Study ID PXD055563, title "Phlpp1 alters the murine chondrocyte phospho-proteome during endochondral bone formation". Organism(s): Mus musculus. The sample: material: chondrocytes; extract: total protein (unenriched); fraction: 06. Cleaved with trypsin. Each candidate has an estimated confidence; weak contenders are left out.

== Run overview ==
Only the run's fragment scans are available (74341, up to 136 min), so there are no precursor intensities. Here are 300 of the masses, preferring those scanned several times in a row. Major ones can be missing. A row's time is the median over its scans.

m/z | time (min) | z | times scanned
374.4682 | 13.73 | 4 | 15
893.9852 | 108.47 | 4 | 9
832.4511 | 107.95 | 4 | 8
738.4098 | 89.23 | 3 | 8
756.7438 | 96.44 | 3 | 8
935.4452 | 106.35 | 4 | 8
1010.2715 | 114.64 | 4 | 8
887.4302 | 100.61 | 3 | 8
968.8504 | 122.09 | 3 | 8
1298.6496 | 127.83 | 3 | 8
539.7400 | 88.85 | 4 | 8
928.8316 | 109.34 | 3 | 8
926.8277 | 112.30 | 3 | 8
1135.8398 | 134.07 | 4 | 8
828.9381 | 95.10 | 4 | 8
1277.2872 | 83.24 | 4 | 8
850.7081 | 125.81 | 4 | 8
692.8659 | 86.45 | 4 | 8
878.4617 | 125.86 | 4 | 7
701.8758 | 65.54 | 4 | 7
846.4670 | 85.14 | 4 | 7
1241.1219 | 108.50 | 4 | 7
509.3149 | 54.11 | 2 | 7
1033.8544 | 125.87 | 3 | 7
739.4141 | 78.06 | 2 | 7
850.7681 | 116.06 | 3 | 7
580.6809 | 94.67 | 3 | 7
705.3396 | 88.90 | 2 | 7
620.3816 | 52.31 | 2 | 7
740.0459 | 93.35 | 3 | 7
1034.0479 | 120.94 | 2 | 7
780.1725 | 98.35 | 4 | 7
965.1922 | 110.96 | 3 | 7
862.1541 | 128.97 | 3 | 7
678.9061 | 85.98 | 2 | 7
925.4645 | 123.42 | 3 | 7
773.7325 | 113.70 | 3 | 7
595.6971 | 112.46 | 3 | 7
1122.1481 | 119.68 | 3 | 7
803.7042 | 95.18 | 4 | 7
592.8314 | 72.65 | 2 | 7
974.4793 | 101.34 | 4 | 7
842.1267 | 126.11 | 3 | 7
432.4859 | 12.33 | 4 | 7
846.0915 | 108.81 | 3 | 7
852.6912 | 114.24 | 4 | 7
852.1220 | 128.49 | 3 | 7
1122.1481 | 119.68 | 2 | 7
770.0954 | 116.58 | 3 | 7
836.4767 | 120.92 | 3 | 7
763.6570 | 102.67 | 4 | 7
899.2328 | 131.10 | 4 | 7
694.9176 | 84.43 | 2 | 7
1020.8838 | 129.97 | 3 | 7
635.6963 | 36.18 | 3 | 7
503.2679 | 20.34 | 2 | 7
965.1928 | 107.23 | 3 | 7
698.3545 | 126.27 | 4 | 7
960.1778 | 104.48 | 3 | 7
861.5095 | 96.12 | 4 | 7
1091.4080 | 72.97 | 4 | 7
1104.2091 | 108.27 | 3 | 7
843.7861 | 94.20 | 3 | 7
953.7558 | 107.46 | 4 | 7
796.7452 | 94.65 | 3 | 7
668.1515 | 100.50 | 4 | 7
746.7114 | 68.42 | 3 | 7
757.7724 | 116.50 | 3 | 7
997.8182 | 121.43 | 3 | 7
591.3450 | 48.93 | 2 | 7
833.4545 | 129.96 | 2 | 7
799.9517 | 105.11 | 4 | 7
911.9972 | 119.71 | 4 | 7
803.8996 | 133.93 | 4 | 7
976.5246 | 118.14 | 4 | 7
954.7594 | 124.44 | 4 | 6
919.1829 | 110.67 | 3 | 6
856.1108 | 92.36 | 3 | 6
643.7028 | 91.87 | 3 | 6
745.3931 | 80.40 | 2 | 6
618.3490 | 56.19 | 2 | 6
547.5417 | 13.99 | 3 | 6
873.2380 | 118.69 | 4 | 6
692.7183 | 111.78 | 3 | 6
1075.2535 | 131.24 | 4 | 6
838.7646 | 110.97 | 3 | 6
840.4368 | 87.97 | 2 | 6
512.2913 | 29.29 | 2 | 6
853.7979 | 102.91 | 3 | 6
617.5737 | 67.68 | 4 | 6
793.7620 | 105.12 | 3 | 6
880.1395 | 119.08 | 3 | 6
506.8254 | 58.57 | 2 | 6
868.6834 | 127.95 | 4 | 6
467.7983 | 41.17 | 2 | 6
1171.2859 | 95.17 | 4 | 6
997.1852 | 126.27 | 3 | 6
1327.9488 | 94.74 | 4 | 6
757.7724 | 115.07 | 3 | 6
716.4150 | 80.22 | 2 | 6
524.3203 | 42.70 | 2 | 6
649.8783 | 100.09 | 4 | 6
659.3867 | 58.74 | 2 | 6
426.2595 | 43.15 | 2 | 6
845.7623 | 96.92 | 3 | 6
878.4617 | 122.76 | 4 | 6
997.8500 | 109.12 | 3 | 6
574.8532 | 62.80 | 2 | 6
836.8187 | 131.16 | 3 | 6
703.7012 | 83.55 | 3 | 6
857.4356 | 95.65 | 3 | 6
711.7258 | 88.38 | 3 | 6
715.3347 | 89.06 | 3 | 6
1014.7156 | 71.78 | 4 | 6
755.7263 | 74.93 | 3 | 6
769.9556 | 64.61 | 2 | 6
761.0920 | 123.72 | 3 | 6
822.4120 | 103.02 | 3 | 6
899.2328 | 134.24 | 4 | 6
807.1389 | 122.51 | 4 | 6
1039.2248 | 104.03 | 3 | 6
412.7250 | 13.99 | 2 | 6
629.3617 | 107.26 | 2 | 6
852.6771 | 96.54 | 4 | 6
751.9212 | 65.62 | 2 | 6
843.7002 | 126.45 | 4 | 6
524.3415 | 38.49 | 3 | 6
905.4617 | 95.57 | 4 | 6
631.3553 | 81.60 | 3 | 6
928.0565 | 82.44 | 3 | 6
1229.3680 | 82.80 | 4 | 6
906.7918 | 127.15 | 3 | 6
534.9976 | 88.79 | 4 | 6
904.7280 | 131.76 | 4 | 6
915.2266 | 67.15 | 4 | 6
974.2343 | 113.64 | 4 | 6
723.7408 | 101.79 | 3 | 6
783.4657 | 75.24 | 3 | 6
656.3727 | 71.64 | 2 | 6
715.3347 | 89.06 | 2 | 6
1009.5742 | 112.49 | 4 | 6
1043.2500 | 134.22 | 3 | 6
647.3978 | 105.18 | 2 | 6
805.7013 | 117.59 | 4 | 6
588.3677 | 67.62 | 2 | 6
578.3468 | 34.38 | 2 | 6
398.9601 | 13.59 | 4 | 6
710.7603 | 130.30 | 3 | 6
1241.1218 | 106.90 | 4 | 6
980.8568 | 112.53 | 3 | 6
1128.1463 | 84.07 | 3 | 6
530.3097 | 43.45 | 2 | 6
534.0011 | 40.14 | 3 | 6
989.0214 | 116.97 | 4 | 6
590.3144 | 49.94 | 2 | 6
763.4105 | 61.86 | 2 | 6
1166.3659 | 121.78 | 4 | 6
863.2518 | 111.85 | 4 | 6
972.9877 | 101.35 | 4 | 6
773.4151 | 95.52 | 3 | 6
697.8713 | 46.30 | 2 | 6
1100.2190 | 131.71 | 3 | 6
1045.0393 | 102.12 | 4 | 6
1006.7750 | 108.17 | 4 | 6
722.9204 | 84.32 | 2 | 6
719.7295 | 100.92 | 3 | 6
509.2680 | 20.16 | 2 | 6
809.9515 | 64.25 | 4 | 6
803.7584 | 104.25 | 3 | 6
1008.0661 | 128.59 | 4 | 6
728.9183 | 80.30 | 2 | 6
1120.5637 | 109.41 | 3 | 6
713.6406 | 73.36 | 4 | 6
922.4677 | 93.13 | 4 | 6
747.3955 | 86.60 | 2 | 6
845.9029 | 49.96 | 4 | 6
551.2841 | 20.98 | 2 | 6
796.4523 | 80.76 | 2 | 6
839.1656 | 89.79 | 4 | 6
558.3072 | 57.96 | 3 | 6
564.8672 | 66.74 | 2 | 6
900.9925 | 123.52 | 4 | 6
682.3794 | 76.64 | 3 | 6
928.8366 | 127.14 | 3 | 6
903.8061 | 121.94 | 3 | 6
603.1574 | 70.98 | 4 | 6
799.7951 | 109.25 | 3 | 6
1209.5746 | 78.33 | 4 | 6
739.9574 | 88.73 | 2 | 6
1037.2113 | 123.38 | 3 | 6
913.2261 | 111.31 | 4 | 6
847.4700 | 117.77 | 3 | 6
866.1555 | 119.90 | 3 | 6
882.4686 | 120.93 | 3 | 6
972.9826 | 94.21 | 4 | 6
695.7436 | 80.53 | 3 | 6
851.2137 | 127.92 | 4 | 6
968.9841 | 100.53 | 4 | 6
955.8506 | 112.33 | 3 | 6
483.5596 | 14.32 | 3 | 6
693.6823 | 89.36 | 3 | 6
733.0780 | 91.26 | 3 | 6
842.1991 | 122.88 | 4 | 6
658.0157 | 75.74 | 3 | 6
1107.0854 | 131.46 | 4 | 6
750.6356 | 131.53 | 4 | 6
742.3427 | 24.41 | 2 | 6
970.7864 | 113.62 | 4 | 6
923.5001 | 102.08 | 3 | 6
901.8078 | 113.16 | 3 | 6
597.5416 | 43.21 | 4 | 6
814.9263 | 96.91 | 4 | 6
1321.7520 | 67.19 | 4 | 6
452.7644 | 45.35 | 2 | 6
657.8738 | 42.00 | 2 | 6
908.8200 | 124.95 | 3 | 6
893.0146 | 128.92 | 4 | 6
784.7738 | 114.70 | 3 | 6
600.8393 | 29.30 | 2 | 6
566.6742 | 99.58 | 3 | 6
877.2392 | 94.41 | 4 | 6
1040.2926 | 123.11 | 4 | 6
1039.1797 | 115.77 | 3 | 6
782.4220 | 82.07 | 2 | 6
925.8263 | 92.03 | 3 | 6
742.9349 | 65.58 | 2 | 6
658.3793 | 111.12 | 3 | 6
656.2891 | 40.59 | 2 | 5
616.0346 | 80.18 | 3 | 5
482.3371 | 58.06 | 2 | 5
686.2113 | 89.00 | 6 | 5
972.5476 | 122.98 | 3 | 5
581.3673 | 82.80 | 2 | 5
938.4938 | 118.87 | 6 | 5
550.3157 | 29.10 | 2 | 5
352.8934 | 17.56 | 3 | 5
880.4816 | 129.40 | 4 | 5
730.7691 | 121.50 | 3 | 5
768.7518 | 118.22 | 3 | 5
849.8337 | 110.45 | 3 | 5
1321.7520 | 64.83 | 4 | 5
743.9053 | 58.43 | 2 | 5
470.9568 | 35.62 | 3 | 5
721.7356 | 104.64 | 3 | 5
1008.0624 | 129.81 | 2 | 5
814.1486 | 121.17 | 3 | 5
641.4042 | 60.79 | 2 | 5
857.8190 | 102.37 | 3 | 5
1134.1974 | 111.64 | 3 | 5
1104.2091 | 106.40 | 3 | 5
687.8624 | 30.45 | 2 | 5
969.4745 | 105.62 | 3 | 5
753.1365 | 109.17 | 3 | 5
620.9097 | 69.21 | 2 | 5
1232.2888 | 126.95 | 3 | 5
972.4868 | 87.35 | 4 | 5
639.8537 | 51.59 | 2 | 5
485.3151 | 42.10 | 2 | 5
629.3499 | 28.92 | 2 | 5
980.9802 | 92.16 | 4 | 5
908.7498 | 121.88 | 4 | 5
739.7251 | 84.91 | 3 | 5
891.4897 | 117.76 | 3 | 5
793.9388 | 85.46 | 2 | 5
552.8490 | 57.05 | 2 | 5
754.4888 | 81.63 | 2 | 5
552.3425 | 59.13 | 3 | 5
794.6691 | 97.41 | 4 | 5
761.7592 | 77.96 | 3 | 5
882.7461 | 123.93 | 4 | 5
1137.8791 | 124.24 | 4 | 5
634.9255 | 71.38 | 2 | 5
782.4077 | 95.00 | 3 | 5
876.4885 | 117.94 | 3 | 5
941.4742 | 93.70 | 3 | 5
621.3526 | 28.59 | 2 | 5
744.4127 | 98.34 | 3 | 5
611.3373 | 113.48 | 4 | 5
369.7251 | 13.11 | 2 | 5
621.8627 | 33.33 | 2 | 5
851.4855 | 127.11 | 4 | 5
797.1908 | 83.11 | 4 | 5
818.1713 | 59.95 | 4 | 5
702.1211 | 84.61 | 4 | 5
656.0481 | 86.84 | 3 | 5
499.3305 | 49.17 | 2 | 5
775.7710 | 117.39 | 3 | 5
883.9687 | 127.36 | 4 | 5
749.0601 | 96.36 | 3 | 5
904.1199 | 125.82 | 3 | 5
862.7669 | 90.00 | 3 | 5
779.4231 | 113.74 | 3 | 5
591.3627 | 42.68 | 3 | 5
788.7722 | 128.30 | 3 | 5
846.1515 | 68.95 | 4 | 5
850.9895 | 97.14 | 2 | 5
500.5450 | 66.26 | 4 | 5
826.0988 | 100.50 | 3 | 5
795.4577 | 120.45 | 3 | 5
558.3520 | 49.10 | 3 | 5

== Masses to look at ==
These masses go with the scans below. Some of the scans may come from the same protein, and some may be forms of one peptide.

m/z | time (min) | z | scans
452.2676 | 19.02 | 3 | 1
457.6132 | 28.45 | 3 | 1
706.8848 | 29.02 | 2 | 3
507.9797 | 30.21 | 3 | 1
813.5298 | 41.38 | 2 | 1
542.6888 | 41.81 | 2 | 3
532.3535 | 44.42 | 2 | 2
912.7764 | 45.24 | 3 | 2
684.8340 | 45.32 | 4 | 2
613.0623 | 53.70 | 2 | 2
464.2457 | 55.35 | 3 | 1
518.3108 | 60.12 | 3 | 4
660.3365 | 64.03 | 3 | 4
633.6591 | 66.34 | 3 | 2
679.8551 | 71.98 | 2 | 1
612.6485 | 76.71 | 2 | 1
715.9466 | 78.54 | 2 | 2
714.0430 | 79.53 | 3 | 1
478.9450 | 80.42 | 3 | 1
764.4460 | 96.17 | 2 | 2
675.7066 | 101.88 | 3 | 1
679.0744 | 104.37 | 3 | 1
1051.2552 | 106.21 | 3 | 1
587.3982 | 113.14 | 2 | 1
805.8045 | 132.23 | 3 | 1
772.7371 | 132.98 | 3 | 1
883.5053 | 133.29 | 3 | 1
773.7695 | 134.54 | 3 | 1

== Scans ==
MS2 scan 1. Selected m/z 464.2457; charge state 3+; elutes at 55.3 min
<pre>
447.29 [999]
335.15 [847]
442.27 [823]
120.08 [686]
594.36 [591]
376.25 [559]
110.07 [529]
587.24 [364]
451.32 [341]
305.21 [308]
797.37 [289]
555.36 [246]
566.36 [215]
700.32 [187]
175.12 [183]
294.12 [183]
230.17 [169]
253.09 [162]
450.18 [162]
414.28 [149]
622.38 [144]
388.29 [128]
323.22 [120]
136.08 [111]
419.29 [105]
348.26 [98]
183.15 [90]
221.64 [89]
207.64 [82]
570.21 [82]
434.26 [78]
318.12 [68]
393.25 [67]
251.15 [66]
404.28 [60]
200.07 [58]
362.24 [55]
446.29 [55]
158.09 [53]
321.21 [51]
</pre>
Peaks accounted for: H immonium 110.07, F immonium 120.08, y1-17 158.09, y1 175.12, internal LH 251.15, internal HD 253.09, y4^2+ 294.12, whole tag 305.21, y2-17 318.12, y2 335.15, a1 348.26, b1 376.25, a2 419.29, b2 447.29, y3 450.18, a3 566.36, y4-17 570.21, y4 587.24, b3 594.36, y5 700.32, y6 797.37
Top candidate: [TMTpro]-AAFPLHDC[Carbamidomethyl]R
Confidence: 99%
Also possible: n/a

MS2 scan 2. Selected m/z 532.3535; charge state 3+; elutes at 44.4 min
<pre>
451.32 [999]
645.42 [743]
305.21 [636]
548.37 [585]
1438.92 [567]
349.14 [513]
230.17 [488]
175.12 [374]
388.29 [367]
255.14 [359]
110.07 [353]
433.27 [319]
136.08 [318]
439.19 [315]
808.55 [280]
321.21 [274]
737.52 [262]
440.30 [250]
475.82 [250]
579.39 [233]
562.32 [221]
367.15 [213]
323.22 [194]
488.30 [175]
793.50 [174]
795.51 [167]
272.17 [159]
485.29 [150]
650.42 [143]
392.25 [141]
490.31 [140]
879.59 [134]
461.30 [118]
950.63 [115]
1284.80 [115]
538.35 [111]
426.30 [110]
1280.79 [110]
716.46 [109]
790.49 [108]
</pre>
Peaks accounted for: whole tag 305.21, b3^2+ 440.30, y1 451.32, b4^2+ 475.82, y2 548.37, y3 645.42, y4 716.46, b1 737.52, b2 808.55, b3 879.59, b4 950.63
Top candidate: [TMTpro]-K[TMTpro]AAAPPK[TMTpro]
Confidence: 99%
Also possible: n/a

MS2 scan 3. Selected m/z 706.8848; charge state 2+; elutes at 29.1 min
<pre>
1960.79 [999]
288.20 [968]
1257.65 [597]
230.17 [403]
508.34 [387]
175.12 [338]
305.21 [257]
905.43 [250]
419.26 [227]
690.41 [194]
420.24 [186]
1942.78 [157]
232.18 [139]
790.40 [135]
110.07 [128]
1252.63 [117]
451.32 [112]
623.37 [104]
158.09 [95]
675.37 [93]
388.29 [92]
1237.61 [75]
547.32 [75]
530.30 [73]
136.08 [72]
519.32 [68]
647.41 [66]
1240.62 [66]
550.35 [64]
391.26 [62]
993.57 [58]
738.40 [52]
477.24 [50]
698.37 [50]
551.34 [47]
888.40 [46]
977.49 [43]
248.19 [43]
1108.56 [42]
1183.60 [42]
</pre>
Peaks accounted for: whole tag 305.21, a1 391.26, b1 419.26, y1 451.32, y2 508.34, a2 519.32, b2 547.32, y3 623.37, b3 675.37, precursor-17^2+ 698.37, y4 738.40, b4 790.40, b5-17 888.40, b5 905.43, y6-17 977.49
Top candidate: [TMTpro]-NQQDDGK[TMTpro]
Confidence: 99%
Also possible: n/a

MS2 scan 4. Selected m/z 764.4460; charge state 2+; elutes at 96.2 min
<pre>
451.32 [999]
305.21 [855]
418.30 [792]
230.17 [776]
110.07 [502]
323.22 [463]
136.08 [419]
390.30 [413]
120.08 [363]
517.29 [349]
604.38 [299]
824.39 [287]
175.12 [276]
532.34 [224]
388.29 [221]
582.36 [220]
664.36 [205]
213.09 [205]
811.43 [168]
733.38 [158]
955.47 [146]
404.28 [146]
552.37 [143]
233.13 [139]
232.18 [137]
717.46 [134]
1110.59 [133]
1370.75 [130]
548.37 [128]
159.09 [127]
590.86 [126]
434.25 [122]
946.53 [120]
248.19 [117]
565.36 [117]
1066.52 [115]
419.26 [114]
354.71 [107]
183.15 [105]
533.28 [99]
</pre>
Peaks accounted for: W immonium 159.09, whole tag 305.21, a1 390.30, b1 418.30, y1 451.32, y2 582.36, b2 604.38, b3 717.46, y4 811.43, b5 946.53, y6 1110.59
Top candidate: [TMTpro]-IWINDMK[TMTpro]
Confidence: 99%
Also possible: n/a

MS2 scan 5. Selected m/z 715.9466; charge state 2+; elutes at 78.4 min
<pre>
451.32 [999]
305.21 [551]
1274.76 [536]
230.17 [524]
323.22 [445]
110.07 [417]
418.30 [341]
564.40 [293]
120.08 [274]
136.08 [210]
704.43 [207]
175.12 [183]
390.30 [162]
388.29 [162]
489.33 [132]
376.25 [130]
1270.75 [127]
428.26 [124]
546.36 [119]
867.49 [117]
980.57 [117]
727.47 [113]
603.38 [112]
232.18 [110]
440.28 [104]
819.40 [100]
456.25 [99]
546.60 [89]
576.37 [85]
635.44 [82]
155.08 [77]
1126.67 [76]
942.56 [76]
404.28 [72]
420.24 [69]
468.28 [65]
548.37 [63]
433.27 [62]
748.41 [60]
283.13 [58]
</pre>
Peaks accounted for: Y immonium 136.08, whole tag 305.21, a1 390.30, b1 418.30, y1 451.32, b2 489.33, a3 548.37, y2 564.40, b3 576.37, b4 704.43, y3 727.47, b5 867.49, y5 942.56, b6 980.57
Top candidate: [TMTpro]-LASQYLK[TMTpro]
Confidence: 95%
Also possible: n/a

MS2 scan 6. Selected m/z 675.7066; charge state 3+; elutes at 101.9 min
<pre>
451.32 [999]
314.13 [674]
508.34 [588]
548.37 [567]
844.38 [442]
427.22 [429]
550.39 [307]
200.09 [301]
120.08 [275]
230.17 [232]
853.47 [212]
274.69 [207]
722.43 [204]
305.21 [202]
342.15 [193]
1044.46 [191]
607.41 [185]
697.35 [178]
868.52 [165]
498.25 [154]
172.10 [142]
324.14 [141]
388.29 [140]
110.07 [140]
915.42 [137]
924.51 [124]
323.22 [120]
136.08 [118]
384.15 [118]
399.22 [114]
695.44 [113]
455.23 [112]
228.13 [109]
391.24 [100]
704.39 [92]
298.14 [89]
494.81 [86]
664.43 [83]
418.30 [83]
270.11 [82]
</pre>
Peaks accounted for: F immonium 120.08, Y immonium 136.08, whole tag 305.21, y1 451.32, y2 550.39, b3 697.35, b4 844.38, b5 915.42, b6 1044.46
Top candidate: [TMTpro]-YDNM[Oxidation]AELFAVVK[TMTpro] via the M+1 peak
Confidence: 99%
Also possible: n/a

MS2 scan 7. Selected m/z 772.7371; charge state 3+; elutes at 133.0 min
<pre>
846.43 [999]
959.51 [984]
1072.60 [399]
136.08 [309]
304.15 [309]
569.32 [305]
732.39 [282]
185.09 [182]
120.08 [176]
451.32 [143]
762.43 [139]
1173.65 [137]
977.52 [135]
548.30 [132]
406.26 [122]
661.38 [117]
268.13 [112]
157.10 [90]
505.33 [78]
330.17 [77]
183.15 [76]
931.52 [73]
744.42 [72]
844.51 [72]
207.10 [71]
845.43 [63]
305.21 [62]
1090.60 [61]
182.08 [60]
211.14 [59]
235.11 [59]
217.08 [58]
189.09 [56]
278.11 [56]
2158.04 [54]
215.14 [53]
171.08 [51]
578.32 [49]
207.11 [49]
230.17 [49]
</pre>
Peaks accounted for: F immonium 120.08, Y immonium 136.08, internal PS-28 157.10, internal LP-28 183.15, internal PS 185.09, y2-18 189.09, y2 207.10, internal SF-28 207.11, internal LP 211.14, internal IT 215.14, internal SE 217.08, internal SF 235.11, internal YN 278.11, y3 304.15, whole tag 305.21, internal SEL 330.17, b1 406.26, b2 569.32, b3 732.39, b4 846.43, a5 931.52, b5 959.51, b6 1072.60, b7 1173.65
Top candidate: [TMTpro]-TYYNLITSFSELYLPST
Confidence: 99%
Also possible: n/a

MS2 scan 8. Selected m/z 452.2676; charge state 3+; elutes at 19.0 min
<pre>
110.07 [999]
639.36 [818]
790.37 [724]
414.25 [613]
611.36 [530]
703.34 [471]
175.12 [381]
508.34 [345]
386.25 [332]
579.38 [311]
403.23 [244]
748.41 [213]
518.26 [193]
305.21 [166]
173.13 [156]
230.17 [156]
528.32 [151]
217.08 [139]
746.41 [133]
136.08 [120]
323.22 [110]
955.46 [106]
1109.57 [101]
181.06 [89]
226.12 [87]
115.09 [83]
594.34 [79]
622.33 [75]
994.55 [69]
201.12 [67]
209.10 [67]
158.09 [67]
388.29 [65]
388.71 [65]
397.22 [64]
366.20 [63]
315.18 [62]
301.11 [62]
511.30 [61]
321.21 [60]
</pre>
Peaks accounted for: H immonium 110.07, b3^2+ 158.09, internal HA 209.10, internal PQ 226.12, whole tag 305.21, b3 315.18, a4 386.25, b7^2+ 388.71, b4-17 397.22, b4 414.25, y2 508.34, b5 511.30, y3 579.38, a6 611.36, b6-17 622.33, b6 639.36
Top candidate: RASVPQHAGK[TMTpro]
Confidence: 99%
Also possible: n/a

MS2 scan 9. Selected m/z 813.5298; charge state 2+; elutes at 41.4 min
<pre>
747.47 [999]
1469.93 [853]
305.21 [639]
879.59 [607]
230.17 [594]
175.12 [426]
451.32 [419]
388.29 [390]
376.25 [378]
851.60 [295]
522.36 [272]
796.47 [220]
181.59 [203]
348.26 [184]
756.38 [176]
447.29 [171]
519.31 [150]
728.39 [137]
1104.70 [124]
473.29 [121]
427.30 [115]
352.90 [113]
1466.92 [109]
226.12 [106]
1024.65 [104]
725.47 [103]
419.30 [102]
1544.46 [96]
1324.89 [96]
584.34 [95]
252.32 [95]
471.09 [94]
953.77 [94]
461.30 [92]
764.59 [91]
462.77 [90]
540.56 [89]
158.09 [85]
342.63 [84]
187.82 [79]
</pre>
Peaks accounted for: whole tag 305.21, a1 348.26, b1 376.25, a2 419.30, b2 447.29, y1 451.32, y2 522.36, y4 747.47, a3 851.60, b3 879.59, b5 1104.70
Top candidate: [TMTpro]-AAK[TMTpro]PQAK[TMTpro]
Confidence: 95%
Also possible: n/a

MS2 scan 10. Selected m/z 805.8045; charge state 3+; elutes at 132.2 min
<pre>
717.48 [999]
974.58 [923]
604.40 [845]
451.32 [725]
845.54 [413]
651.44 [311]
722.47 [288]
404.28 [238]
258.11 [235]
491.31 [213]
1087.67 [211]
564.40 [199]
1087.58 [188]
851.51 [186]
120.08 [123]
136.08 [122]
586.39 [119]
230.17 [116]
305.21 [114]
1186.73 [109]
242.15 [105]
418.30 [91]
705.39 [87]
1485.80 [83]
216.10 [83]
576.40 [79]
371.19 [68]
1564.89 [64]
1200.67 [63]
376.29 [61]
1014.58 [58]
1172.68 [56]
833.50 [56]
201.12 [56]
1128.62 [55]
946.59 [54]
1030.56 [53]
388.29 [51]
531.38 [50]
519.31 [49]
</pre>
Peaks accounted for: Y immonium 136.08, internal SI 201.12, internal TN 216.10, internal IQ 242.15, internal QE 258.11, whole tag 305.21, internal IQE 371.19, a1 376.29, b1 404.28, y1 451.32, b2 491.31, y2 564.40, a3 576.40, b3-18 586.39, b3 604.40, y3 651.44, b4 717.48, y4 722.47, y5-18 833.50, b5 845.54, y5 851.51, a6 946.59, b6 974.58, y6 1014.58, b7 1087.67, y7 1128.62, b8 1186.73, b11 1564.89
Top candidate: [TMTpro]-VSIIQELVTNYEASLK[TMTpro]
Confidence: 99%
Also possible: n/a

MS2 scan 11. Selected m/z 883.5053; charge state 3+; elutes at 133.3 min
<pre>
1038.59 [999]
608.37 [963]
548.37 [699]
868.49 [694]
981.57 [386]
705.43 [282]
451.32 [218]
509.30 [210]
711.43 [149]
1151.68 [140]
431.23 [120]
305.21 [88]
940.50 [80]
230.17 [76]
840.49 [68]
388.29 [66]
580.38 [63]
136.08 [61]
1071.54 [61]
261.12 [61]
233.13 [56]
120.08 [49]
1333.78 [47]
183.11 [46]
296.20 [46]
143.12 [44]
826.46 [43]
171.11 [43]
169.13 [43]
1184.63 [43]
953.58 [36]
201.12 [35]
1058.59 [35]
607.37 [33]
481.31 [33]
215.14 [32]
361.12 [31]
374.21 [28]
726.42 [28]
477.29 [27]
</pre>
Peaks accounted for: F immonium 120.08, Y immonium 136.08, internal IG-28 143.12, internal IG 171.11, internal VT-18 183.11, internal VT 201.12, internal TI 215.14, internal PY-28 233.13, internal PY 261.12, whole tag 305.21, internal MND 361.12, internal PYI 374.21, internal PYIG 431.23, y1 451.32, a2 481.31, b2 509.30, y2 548.37, a3 580.38, b3 608.37, b4 705.43, y3 711.43, y4 826.46, a5 840.49, b5 868.49, y5 940.50, a6 953.58, b6 981.57, b7 1038.59, y6 1071.54, b8 1151.68, y7 1184.63, b10-18 1333.78
Top candidate: [TMTpro]-GFVPYIGIVTILMNDYPK[TMTpro]
Confidence: 99%
Also possible: n/a

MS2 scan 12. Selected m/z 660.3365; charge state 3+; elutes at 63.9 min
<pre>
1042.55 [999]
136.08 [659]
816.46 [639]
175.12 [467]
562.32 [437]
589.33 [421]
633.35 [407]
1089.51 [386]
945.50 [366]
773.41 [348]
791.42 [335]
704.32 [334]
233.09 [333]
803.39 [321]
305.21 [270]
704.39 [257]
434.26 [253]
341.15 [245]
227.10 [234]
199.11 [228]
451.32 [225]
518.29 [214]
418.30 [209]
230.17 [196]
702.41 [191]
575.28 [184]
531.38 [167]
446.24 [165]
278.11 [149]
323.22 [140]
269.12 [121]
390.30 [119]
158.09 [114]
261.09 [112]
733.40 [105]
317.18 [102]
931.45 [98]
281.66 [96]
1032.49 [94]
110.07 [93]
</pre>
Peaks accounted for: y1-17 158.09, y1 175.12, whole tag 305.21, b1 434.26, y4 446.24, b2 562.32, y5 575.28, b3 633.35, y6 704.32, b4 704.39, b5-18 773.41, b5 791.42, y7 803.39, y8 931.45, y9 1032.49, y10 1089.51
Top candidate: [TMTpro]-EQAASVGTQVEEAAER
Confidence: 99%
Also possible: n/a

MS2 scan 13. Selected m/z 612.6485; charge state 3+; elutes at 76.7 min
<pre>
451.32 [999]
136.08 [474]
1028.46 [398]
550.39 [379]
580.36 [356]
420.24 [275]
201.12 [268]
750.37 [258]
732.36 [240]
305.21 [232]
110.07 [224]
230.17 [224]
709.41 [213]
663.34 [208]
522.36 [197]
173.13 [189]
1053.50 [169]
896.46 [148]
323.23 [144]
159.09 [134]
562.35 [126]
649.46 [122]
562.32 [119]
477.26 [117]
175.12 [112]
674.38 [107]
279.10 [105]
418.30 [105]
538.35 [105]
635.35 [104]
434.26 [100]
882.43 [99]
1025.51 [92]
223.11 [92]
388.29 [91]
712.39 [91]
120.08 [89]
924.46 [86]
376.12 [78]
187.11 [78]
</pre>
Peaks accounted for: Y immonium 136.08, W immonium 159.09, internal YD 279.10, whole tag 305.21, b1 420.24, y1 451.32, b2 477.26, y2-18 562.35, y2 580.36, a3 635.35, b3 663.34, y3 709.41, b4-18 732.36, b4 750.37, b6 1028.46
Top candidate: [TMTpro]-N[Deamidated]GWSYDVEEK[TMTpro]
Confidence: 99%
Also possible: n/a

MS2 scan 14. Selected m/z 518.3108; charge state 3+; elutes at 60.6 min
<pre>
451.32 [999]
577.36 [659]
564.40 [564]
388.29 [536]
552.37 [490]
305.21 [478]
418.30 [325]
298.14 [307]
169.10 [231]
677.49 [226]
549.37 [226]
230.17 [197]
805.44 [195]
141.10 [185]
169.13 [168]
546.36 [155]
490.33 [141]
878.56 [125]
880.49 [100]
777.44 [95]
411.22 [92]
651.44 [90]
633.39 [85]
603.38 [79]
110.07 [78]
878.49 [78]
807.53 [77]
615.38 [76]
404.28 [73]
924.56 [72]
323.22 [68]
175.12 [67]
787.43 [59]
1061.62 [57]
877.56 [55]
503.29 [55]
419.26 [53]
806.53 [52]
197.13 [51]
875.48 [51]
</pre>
Peaks accounted for: whole tag 305.21, b1 418.30, y1 451.32, b2 546.36, y2 552.37, b3-18 615.38, b3 633.39, y3 651.44, a5 777.44, b5-18 787.43, b5 805.44
Top candidate: [TMTpro]-LQSN[Deamidated]GPVTK[TMTpro]
Confidence: 98%
Also possible: n/a

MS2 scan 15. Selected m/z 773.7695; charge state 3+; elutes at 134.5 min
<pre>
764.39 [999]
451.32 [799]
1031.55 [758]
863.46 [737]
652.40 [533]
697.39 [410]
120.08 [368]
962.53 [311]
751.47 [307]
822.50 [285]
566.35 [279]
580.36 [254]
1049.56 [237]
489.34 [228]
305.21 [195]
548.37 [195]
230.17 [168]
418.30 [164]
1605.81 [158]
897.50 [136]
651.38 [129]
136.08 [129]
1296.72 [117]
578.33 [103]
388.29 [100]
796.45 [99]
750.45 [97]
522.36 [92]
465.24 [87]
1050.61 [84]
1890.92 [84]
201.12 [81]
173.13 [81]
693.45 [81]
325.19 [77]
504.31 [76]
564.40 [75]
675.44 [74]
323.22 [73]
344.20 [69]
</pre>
Peaks accounted for: F immonium 120.08, internal SL-28 173.13, internal SL 201.12, whole tag 305.21, y1 451.32, b1 465.24, y2 566.35, b2 578.33, y3 697.39, b4 764.39, y4 796.45, b5 863.46, y5 897.50, b6 962.53, b7-18 1031.55, b7 1049.56
Top candidate: [TMTpro]-C[Carbamidomethyl]IADVVSLFITVMDK[TMTpro]
Confidence: 99%
Also possible: n/a

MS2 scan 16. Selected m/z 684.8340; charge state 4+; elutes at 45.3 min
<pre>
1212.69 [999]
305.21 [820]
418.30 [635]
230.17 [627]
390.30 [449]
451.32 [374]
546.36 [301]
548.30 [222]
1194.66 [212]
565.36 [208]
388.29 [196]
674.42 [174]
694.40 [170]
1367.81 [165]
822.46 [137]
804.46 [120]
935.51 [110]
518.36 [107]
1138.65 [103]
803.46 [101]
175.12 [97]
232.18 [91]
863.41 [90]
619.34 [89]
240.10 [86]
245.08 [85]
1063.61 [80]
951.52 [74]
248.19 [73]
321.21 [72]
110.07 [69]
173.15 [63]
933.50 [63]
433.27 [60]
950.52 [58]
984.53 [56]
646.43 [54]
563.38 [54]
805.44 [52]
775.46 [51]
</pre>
Peaks accounted for: whole tag 305.21, b1 433.27, y1 451.32, b2 548.30, b3 619.34, b5 863.41
Top candidate: [TMTpro]-QDAEDEEDEEDEK[TMTpro]DK[TMTpro]
Confidence: 90%
Also possible: n/a

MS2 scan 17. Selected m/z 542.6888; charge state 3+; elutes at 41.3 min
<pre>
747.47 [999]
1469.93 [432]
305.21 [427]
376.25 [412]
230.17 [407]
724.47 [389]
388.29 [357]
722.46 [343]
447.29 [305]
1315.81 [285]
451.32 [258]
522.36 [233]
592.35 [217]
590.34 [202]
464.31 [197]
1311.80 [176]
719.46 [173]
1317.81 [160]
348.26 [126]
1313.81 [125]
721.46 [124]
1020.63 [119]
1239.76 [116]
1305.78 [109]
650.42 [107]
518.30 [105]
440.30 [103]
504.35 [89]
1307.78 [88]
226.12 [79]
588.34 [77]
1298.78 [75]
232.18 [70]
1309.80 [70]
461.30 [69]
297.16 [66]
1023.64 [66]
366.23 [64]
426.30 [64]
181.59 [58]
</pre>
The same neutral mass as scan 9, at another charge and at about the same time. Recurring here: scan 9's b1, b2, y1, y2 and y4.
Peaks accounted for: internal PQA 297.16, whole tag 305.21, a1 348.26, b1 376.25, b3^2+ 440.30, b2 447.29, y1 451.32, y2-18 504.35, y2 522.36, y3 650.42, y4 747.47
Top candidate: [TMTpro]-AAK[TMTpro]PQAK[TMTpro]
Confidence: 99%
Also possible: n/a

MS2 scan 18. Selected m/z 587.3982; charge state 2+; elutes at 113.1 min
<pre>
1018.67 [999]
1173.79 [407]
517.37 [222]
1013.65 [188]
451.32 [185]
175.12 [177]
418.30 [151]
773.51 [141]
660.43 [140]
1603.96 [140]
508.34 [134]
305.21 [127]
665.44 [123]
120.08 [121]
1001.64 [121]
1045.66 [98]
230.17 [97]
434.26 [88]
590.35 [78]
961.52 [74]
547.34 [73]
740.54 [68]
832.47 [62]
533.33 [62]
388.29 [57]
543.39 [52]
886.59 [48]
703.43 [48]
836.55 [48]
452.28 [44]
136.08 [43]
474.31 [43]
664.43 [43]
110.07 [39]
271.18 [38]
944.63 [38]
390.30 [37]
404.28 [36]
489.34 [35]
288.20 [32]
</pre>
Peaks accounted for: y1 175.12, y2-17 271.18, y2 288.20, whole tag 305.21, b1 434.26, b2 547.34, b3 660.43, y6 740.54, b4 773.51, b5 886.59, precursor 1173.79
Top candidate: [TMTpro]-ELILLLR
Confidence: 60%
Also possible: [TMTpro]-ELLLLLR (prob. 25%)
The I/L forms fit the peaks equally well.

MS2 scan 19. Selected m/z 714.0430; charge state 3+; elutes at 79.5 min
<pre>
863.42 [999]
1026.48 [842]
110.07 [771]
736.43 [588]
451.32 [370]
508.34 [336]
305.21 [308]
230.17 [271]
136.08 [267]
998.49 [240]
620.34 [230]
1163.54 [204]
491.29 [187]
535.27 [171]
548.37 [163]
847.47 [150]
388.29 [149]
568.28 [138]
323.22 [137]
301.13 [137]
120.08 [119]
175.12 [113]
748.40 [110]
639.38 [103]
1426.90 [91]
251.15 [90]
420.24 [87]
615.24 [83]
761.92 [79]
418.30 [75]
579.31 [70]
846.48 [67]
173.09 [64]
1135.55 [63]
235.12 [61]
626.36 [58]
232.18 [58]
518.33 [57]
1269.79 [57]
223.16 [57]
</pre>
Peaks accounted for: H immonium 110.07, Y immonium 136.08, internal HL-28 223.16, internal HL 251.15, internal YH 301.13, whole tag 305.21, y1 451.32, b1 491.29, y2 508.34, b2 620.34, y3 639.38, y4 736.43, b3 748.40, y5-17 847.47, b4 863.42, a5 998.49, b5 1026.48, a6 1135.55, b6 1163.54
Top candidate: [TMTpro]-WEQDYHLQPMGK[TMTpro]
Confidence: 99%
Also possible: n/a

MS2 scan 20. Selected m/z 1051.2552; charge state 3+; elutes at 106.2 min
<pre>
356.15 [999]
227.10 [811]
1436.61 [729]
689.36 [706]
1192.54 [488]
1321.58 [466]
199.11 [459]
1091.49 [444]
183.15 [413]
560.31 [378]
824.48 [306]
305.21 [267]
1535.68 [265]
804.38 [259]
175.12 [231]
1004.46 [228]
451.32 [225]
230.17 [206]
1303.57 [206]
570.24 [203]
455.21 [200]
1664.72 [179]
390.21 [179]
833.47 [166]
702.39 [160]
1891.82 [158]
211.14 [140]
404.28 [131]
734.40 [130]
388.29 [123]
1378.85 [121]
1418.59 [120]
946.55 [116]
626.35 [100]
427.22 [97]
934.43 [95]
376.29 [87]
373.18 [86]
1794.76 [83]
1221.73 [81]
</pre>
Peaks accounted for: whole tag 305.21, a1 376.29, b1 404.28, y1 451.32, b4 734.40, y4 824.48, b5 833.47, b6 946.55, b7 1378.85
Top candidate: [TMTpro]-VNESVIK[TMTpro]PEQEFFTAPFEK[TMTpro]
Confidence: 90%
Also possible: n/a

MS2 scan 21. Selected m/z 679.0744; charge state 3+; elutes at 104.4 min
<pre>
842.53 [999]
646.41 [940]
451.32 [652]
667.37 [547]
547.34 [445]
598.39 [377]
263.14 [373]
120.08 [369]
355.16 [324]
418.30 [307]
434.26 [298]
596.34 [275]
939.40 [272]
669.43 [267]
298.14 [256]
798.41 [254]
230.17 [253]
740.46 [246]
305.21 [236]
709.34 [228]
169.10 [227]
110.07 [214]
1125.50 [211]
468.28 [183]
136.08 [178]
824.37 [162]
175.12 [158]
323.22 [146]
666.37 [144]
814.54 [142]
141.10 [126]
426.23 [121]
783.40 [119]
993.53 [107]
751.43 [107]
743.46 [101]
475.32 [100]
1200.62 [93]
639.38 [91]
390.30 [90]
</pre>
Peaks accounted for: F immonium 120.08, internal PA-28 141.10, internal PA 169.10, internal PAE 298.14, whole tag 305.21, internal PAEG 355.16, b1 434.26, y1 451.32, b2 547.34, y2 598.39, b3 646.41, y3 669.43, y4 740.46, b4 743.46, a5 814.54, b5 842.53
Top candidate: [TMTpro]-EIVPVPAEGVAAFK[TMTpro]
Confidence: 99%
Also possible: n/a
Probable second peptide in the scan: [TMTpro]-YQAMLSVDDC[Carbamidomethyl]FGLGR, 3+, precursor 679.33. Ions: y1 175.12, b2 596.34, b3 667.37, y6 709.34, b4 798.41, y7 824.37, y8 939.40, y10 1125.50

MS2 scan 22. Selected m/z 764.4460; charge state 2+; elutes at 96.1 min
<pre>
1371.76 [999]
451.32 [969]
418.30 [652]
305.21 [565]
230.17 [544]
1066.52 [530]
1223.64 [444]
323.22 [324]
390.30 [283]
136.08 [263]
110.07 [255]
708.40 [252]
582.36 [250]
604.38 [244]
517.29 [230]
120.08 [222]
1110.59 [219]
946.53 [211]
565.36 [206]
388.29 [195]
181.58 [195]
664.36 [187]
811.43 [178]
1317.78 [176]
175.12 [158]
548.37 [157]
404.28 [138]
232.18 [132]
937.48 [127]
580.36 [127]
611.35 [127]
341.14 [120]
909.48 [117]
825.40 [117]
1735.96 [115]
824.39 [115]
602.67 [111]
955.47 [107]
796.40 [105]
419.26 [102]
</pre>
Same precursor as scan 4 and at about the same time. Shared peaks include that scan's b1, b2, b5, y1, y2, y4 and y6.
Peaks accounted for: whole tag 305.21, a1 390.30, b1 418.30, y1 451.32, y2 582.36, b2 604.38, y4 811.43, b5 946.53, y6 1110.59
Top candidate: [TMTpro]-IWINDMK[TMTpro]
Confidence: 99%
Also possible: n/a

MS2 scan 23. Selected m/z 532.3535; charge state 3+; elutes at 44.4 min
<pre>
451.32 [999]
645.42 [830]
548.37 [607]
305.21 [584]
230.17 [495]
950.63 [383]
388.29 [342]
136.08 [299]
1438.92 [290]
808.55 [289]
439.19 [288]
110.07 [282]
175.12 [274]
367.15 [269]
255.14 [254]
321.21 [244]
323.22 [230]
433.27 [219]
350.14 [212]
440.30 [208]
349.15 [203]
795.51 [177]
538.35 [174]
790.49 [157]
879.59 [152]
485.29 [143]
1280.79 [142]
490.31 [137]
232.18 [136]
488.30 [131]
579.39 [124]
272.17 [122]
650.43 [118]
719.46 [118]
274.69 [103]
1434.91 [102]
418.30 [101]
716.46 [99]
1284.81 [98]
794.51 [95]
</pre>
Same precursor as scan 2 and at about the same time. Recurring here: scan 2's b2, b3, b3^2+, b4, y1, y2, y3 and y4.
Peaks accounted for: y2^2+ 274.69, whole tag 305.21, b3^2+ 440.30, y1 451.32, y2 548.37, y3 645.42, y4 716.46, b2 808.55, b3 879.59, b4 950.63
Top candidate: [TMTpro]-K[TMTpro]AAAPPK[TMTpro]
Confidence: 99%
Also possible: n/a

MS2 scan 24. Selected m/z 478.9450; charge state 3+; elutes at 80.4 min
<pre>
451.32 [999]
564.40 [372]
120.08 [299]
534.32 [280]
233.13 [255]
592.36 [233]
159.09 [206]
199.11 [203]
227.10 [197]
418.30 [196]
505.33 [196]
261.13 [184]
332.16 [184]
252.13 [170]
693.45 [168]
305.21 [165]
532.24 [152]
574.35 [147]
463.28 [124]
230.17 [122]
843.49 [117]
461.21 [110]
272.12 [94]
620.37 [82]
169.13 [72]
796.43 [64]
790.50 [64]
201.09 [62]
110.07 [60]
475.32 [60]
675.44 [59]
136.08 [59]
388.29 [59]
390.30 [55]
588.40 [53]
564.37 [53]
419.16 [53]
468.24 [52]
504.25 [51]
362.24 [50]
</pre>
Peaks accounted for: internal PE-28 199.11, internal AE 201.09, internal PE 227.10, a2 233.13, b2 261.13, internal AEA 272.12, whole tag 305.21, b3 332.16, y1 451.32, b4 461.21, b5-64 468.24, a5 504.25, b5 532.24, y2 564.40, y3-18 675.44, y3 693.45, y4 790.50
Top candidate: M[Oxidation]IAEAIPELK[TMTpro]
Confidence: 99%
Also possible: n/a

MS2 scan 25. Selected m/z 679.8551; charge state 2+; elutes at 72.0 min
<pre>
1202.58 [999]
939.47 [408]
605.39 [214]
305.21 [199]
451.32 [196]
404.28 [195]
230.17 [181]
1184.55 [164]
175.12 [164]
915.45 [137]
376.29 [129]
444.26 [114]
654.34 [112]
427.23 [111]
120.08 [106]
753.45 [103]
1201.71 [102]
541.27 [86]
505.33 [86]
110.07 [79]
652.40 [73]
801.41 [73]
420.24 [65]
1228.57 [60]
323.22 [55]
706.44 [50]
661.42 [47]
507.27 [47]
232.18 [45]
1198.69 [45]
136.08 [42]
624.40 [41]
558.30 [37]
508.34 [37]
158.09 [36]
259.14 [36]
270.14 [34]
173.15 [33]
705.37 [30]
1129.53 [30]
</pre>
Peaks accounted for: F immonium 120.08, y1-17 158.09, y1 175.12, y2-17 259.14, internal PAT 270.14, whole tag 305.21, b1 420.24, y4-17 427.23, y4 444.26, b2 507.27, y5-17 541.27, y5 558.30, b3 654.34, y6 705.37, b4 801.41, b5 915.45, y8 939.47
Top candidate: [TMTpro]-DSFFNPATR
Confidence: 99%
Also possible: n/a
Probable second peptide in the scan: [TMTpro]-VTFTPGK[TMTpro], 2+, precursor 679.42. Ions: y1 451.32, b2 505.33, y2 508.34, y3 605.39, b3 652.40, y4 706.44, b4 753.45

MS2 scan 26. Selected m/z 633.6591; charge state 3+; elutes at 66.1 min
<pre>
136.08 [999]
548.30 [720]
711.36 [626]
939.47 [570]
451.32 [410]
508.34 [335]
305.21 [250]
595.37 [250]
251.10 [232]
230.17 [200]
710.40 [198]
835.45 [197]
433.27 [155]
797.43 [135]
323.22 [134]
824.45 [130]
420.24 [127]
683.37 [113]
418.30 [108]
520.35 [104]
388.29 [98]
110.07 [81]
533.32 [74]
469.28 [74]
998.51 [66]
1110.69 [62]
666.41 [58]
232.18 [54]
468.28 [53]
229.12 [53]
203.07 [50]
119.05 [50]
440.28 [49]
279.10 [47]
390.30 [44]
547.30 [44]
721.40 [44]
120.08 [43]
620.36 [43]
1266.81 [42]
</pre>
Peaks accounted for: Y immonium 136.08, internal SD 203.07, internal ID 229.12, internal YS 251.10, internal DY 279.10, whole tag 305.21, b1 433.27, y1 451.32, y2 508.34, b2 548.30, y3 595.37, a3 683.37, y4 710.40, b3 711.36, y5 797.43, b4 824.45, b5 939.47
Top candidate: [TMTpro]-QDYIDYSDSGK[TMTpro]
Confidence: 99%
Also possible: n/a
Probable second peptide in the scan: [TMTpro]-DISTNYYASQK[TMTpro], 3+, precursor 633.34. Ions: b2 533.32, b3 620.36, y3 666.41, b4 721.40, b5 835.45, b6 998.51

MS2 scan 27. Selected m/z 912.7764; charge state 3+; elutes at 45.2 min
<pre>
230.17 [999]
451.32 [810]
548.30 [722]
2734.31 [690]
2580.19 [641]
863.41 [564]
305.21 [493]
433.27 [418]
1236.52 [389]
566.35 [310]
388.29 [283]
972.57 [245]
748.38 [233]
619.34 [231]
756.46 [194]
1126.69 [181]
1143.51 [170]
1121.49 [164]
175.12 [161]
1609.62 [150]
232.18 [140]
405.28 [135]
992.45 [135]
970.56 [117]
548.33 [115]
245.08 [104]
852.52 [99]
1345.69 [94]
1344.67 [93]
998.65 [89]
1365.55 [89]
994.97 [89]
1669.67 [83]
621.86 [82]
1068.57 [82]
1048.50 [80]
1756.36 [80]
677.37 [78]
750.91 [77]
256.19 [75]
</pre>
Same neutral mass as scan 16, at another charge and at about the same time. Recurring here: that scan's b1, b2, b3, b5 and y1.
Peaks accounted for: internal ED 245.08, whole tag 305.21, a1 405.28, b1 433.27, y1 451.32, b2 548.30, y2-18 548.33, y2 566.35, b3 619.34, y5^2+ 621.86, y6-18^2+ 677.37, b4 748.38, y7^2+ 750.91, b5 863.41, b6 992.45, y11^2+ 994.97, y3 998.65, b7 1121.49, b14^2+ 1143.51, b8 1236.52, b9 1365.55, b11 1609.62
Top candidate: [TMTpro]-QDAEDEEDEEDEK[TMTpro]DK[TMTpro]
Confidence: 99%
Also possible: n/a

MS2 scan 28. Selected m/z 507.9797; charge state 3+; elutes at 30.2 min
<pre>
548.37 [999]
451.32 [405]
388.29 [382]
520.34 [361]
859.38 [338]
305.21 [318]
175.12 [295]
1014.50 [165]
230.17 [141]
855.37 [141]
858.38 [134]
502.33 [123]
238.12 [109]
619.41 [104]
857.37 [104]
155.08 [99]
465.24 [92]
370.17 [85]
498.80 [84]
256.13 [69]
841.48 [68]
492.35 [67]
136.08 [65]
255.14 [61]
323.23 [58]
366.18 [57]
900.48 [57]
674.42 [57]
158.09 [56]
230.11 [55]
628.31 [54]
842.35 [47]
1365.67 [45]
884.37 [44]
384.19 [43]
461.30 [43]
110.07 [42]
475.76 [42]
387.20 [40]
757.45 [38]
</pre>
Peaks accounted for: internal PGT-18 238.12, internal PGT 256.13, whole tag 305.21, internal PGTQ 384.19, y1 451.32, a2 492.35, b2-18 502.33, b2 520.34, y2 548.37, y3 619.41, b4 674.42, b5-18 757.45
Top candidate: K[TMTpro]SPGTQAPK[TMTpro]
Confidence: 80%
Also possible: [TMTpro]-KSPGTQAPK[TMTpro] (prob. 10%)
Positional isomers that this scan does not fully resolve.

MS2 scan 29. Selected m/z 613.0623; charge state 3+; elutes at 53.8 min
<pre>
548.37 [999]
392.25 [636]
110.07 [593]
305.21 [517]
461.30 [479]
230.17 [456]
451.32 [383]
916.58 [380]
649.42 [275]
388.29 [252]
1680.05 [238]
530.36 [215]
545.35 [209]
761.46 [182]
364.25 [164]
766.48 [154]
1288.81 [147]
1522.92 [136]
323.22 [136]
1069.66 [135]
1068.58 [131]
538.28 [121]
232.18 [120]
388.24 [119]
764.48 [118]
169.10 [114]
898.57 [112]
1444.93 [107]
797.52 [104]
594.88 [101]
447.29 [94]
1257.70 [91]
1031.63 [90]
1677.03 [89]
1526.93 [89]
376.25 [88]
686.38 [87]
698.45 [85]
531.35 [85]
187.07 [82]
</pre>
Peaks accounted for: internal PA 169.10, whole tag 305.21, a1 364.25, b1 392.25, y1 451.32, b3^2+ 461.30, y2-18 530.36, y2-17 531.35, b5^2+ 545.35, y2 548.37, b6^2+ 594.88, y3 649.42, internal PK[TMTpro]PA 698.45, internal PK[TMTpro]PAV 797.52, y6-18 898.57, y6 916.58
Top candidate: [TMTpro]-SPK[TMTpro]PAVTPK[TMTpro]
Confidence: 99%
Also possible: n/a

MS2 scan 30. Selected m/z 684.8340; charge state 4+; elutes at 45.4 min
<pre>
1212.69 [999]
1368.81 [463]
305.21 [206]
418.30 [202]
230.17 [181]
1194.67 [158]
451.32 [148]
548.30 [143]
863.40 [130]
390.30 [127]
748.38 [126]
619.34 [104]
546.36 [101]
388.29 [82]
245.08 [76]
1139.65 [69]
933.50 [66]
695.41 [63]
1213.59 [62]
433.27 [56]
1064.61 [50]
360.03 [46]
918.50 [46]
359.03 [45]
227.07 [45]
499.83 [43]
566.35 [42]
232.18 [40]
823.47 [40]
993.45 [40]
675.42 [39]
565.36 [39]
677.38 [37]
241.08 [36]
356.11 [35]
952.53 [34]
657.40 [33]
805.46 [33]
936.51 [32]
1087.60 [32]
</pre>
The same precursor as scan 16 and at about the same time. Shared peaks include scan 16's b1, b2, b3, b5 and y1.
Peaks accounted for: whole tag 305.21, b1 433.27, y1 451.32, y3^2+ 499.83, b2 548.30, y2 566.35, b3 619.34, y6-18^2+ 677.38, b4 748.38, b5 863.40
Top candidate: [TMTpro]-QDAEDEEDEEDEK[TMTpro]DK[TMTpro]
Confidence: 99%
Also possible: n/a

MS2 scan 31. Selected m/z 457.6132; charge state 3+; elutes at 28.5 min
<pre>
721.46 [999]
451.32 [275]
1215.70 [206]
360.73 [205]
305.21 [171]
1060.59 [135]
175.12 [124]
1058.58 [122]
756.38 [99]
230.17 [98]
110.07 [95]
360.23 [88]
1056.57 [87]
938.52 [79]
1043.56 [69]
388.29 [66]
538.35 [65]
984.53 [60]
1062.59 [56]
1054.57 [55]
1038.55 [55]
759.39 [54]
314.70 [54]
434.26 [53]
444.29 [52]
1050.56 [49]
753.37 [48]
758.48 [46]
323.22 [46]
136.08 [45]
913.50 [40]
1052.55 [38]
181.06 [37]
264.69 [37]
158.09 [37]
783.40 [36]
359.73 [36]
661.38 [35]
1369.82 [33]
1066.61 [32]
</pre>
Peaks accounted for: whole tag 305.21, y1 451.32
Top candidate: [TMTpro]-RVSGSEK[TMTpro]
Confidence: 45%
Also possible: n/a

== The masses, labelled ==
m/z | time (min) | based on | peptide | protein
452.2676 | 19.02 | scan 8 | RASVPQHAGK[TMTpro] | Nolc1
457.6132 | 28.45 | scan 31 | [TMTpro]-RVSGSEK[TMTpro] (only a guess) | Ano6, if the peptide is right
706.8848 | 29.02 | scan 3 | [TMTpro]-NQQDDGK[TMTpro] | Hnrnpdl
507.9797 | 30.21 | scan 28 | K[TMTpro]SPGTQAPK[TMTpro] (site uncertain) | Nolc1
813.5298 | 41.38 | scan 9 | [TMTpro]-AAK[TMTpro]PQAK[TMTpro] | Nolc1
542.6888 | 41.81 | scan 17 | [TMTpro]-AAK[TMTpro]PQAK[TMTpro] | Nolc1
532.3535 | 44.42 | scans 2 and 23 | [TMTpro]-K[TMTpro]AAAPPK[TMTpro] | Nolc1
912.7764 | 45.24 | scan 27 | [TMTpro]-QDAEDEEDEEDEK[TMTpro]DK[TMTpro] | Nudc
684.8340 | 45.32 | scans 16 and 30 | [TMTpro]-QDAEDEEDEEDEK[TMTpro]DK[TMTpro] | Nudc
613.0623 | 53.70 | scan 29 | [TMTpro]-SPK[TMTpro]PAVTPK[TMTpro] | Nolc1
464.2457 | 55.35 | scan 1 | [TMTpro]-AAFPLHDC[Carbamidomethyl]R | Ano6
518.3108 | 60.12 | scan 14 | [TMTpro]-LQSN[Deamidated]GPVTK[TMTpro] | Nolc1
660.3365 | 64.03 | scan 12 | [TMTpro]-EQAASVGTQVEEAAER | Trim56
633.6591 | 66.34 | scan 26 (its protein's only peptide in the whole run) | [TMTpro]-QDYIDYSDSGK[TMTpro] | Dkc1 (rests on one peptide)
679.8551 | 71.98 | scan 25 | [TMTpro]-DSFFNPATR | Ano6
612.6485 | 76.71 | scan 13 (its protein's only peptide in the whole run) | [TMTpro]-N[Deamidated]GWSYDVEEK[TMTpro] | Ndufs4 (rests on one peptide)
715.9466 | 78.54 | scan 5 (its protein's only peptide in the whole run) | [TMTpro]-LASQYLK[TMTpro] | Fchsd2 (rests on one peptide)
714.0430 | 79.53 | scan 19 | [TMTpro]-WEQDYHLQPMGK[TMTpro] | Ano6
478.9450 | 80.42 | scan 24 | M[Oxidation]IAEAIPELK[TMTpro] | Mdh2
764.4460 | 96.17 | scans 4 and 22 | [TMTpro]-IWINDMK[TMTpro] | Sbno1
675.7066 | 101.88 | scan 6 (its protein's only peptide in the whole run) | [TMTpro]-YDNM[Oxidation]AELFAVVK[TMTpro] via the M+1 peak | Vps28 (rests on one peptide)
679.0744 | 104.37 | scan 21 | [TMTpro]-EIVPVPAEGVAAFK[TMTpro] | Trim56
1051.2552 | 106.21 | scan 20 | [TMTpro]-VNESVIK[TMTpro]PEQEFFTAPFEK[TMTpro] | Ano6
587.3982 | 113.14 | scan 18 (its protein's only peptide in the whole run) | [TMTpro]-ELILLLR (I or L uncertain) | Prpf4b (or a close relative) (rests on one peptide)
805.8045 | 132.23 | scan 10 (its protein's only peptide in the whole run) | [TMTpro]-VSIIQELVTNYEASLK[TMTpro] | Naa16 (rests on one peptide)
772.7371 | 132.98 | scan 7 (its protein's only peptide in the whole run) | [TMTpro]-TYYNLITSFSELYLPST | Enoph1 (rests on one peptide)
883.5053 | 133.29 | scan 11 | [TMTpro]-GFVPYIGIVTILMNDYPK[TMTpro] | Sec11a
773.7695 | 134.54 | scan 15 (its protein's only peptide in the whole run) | [TMTpro]-C[Carbamidomethyl]IADVVSLFITVMDK[TMTpro] | Vps28 (rests on one peptide)

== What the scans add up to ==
- Scans 1, 19, 20 and 25: 4 peptides of Anoctamin-6 (Ano6, Q6P9J9). These scans cover residues 171-189, 201-209, 244-252 and 650-661 of its 911 residues. Scan 31 may belong here too.
- Scans 2, 8, 9, 14, 17, 23, 28 and 29: 6 peptides of Nucleolar and coiled-body phosphoprotein 1 (Nolc1, E9Q5C9). These scans cover residues 69-77, 114-123, 154-160, 243-249, 311-319 and 394-402 of its 702 residues.
- Scans 6 and 15: 2 peptides of Vacuolar protein sorting-associated protein 28 homolog (Vps28, Q9D1C8). These scans cover residues 36-47 and 128-142 of its 221 residues.
- Scans 12 and 21: 2 peptides of E3 ubiquitin-protein ligase TRIM56 (Trim56, Q80VI1). These scans cover residues 61-74 and 246-261 of its 734 residues.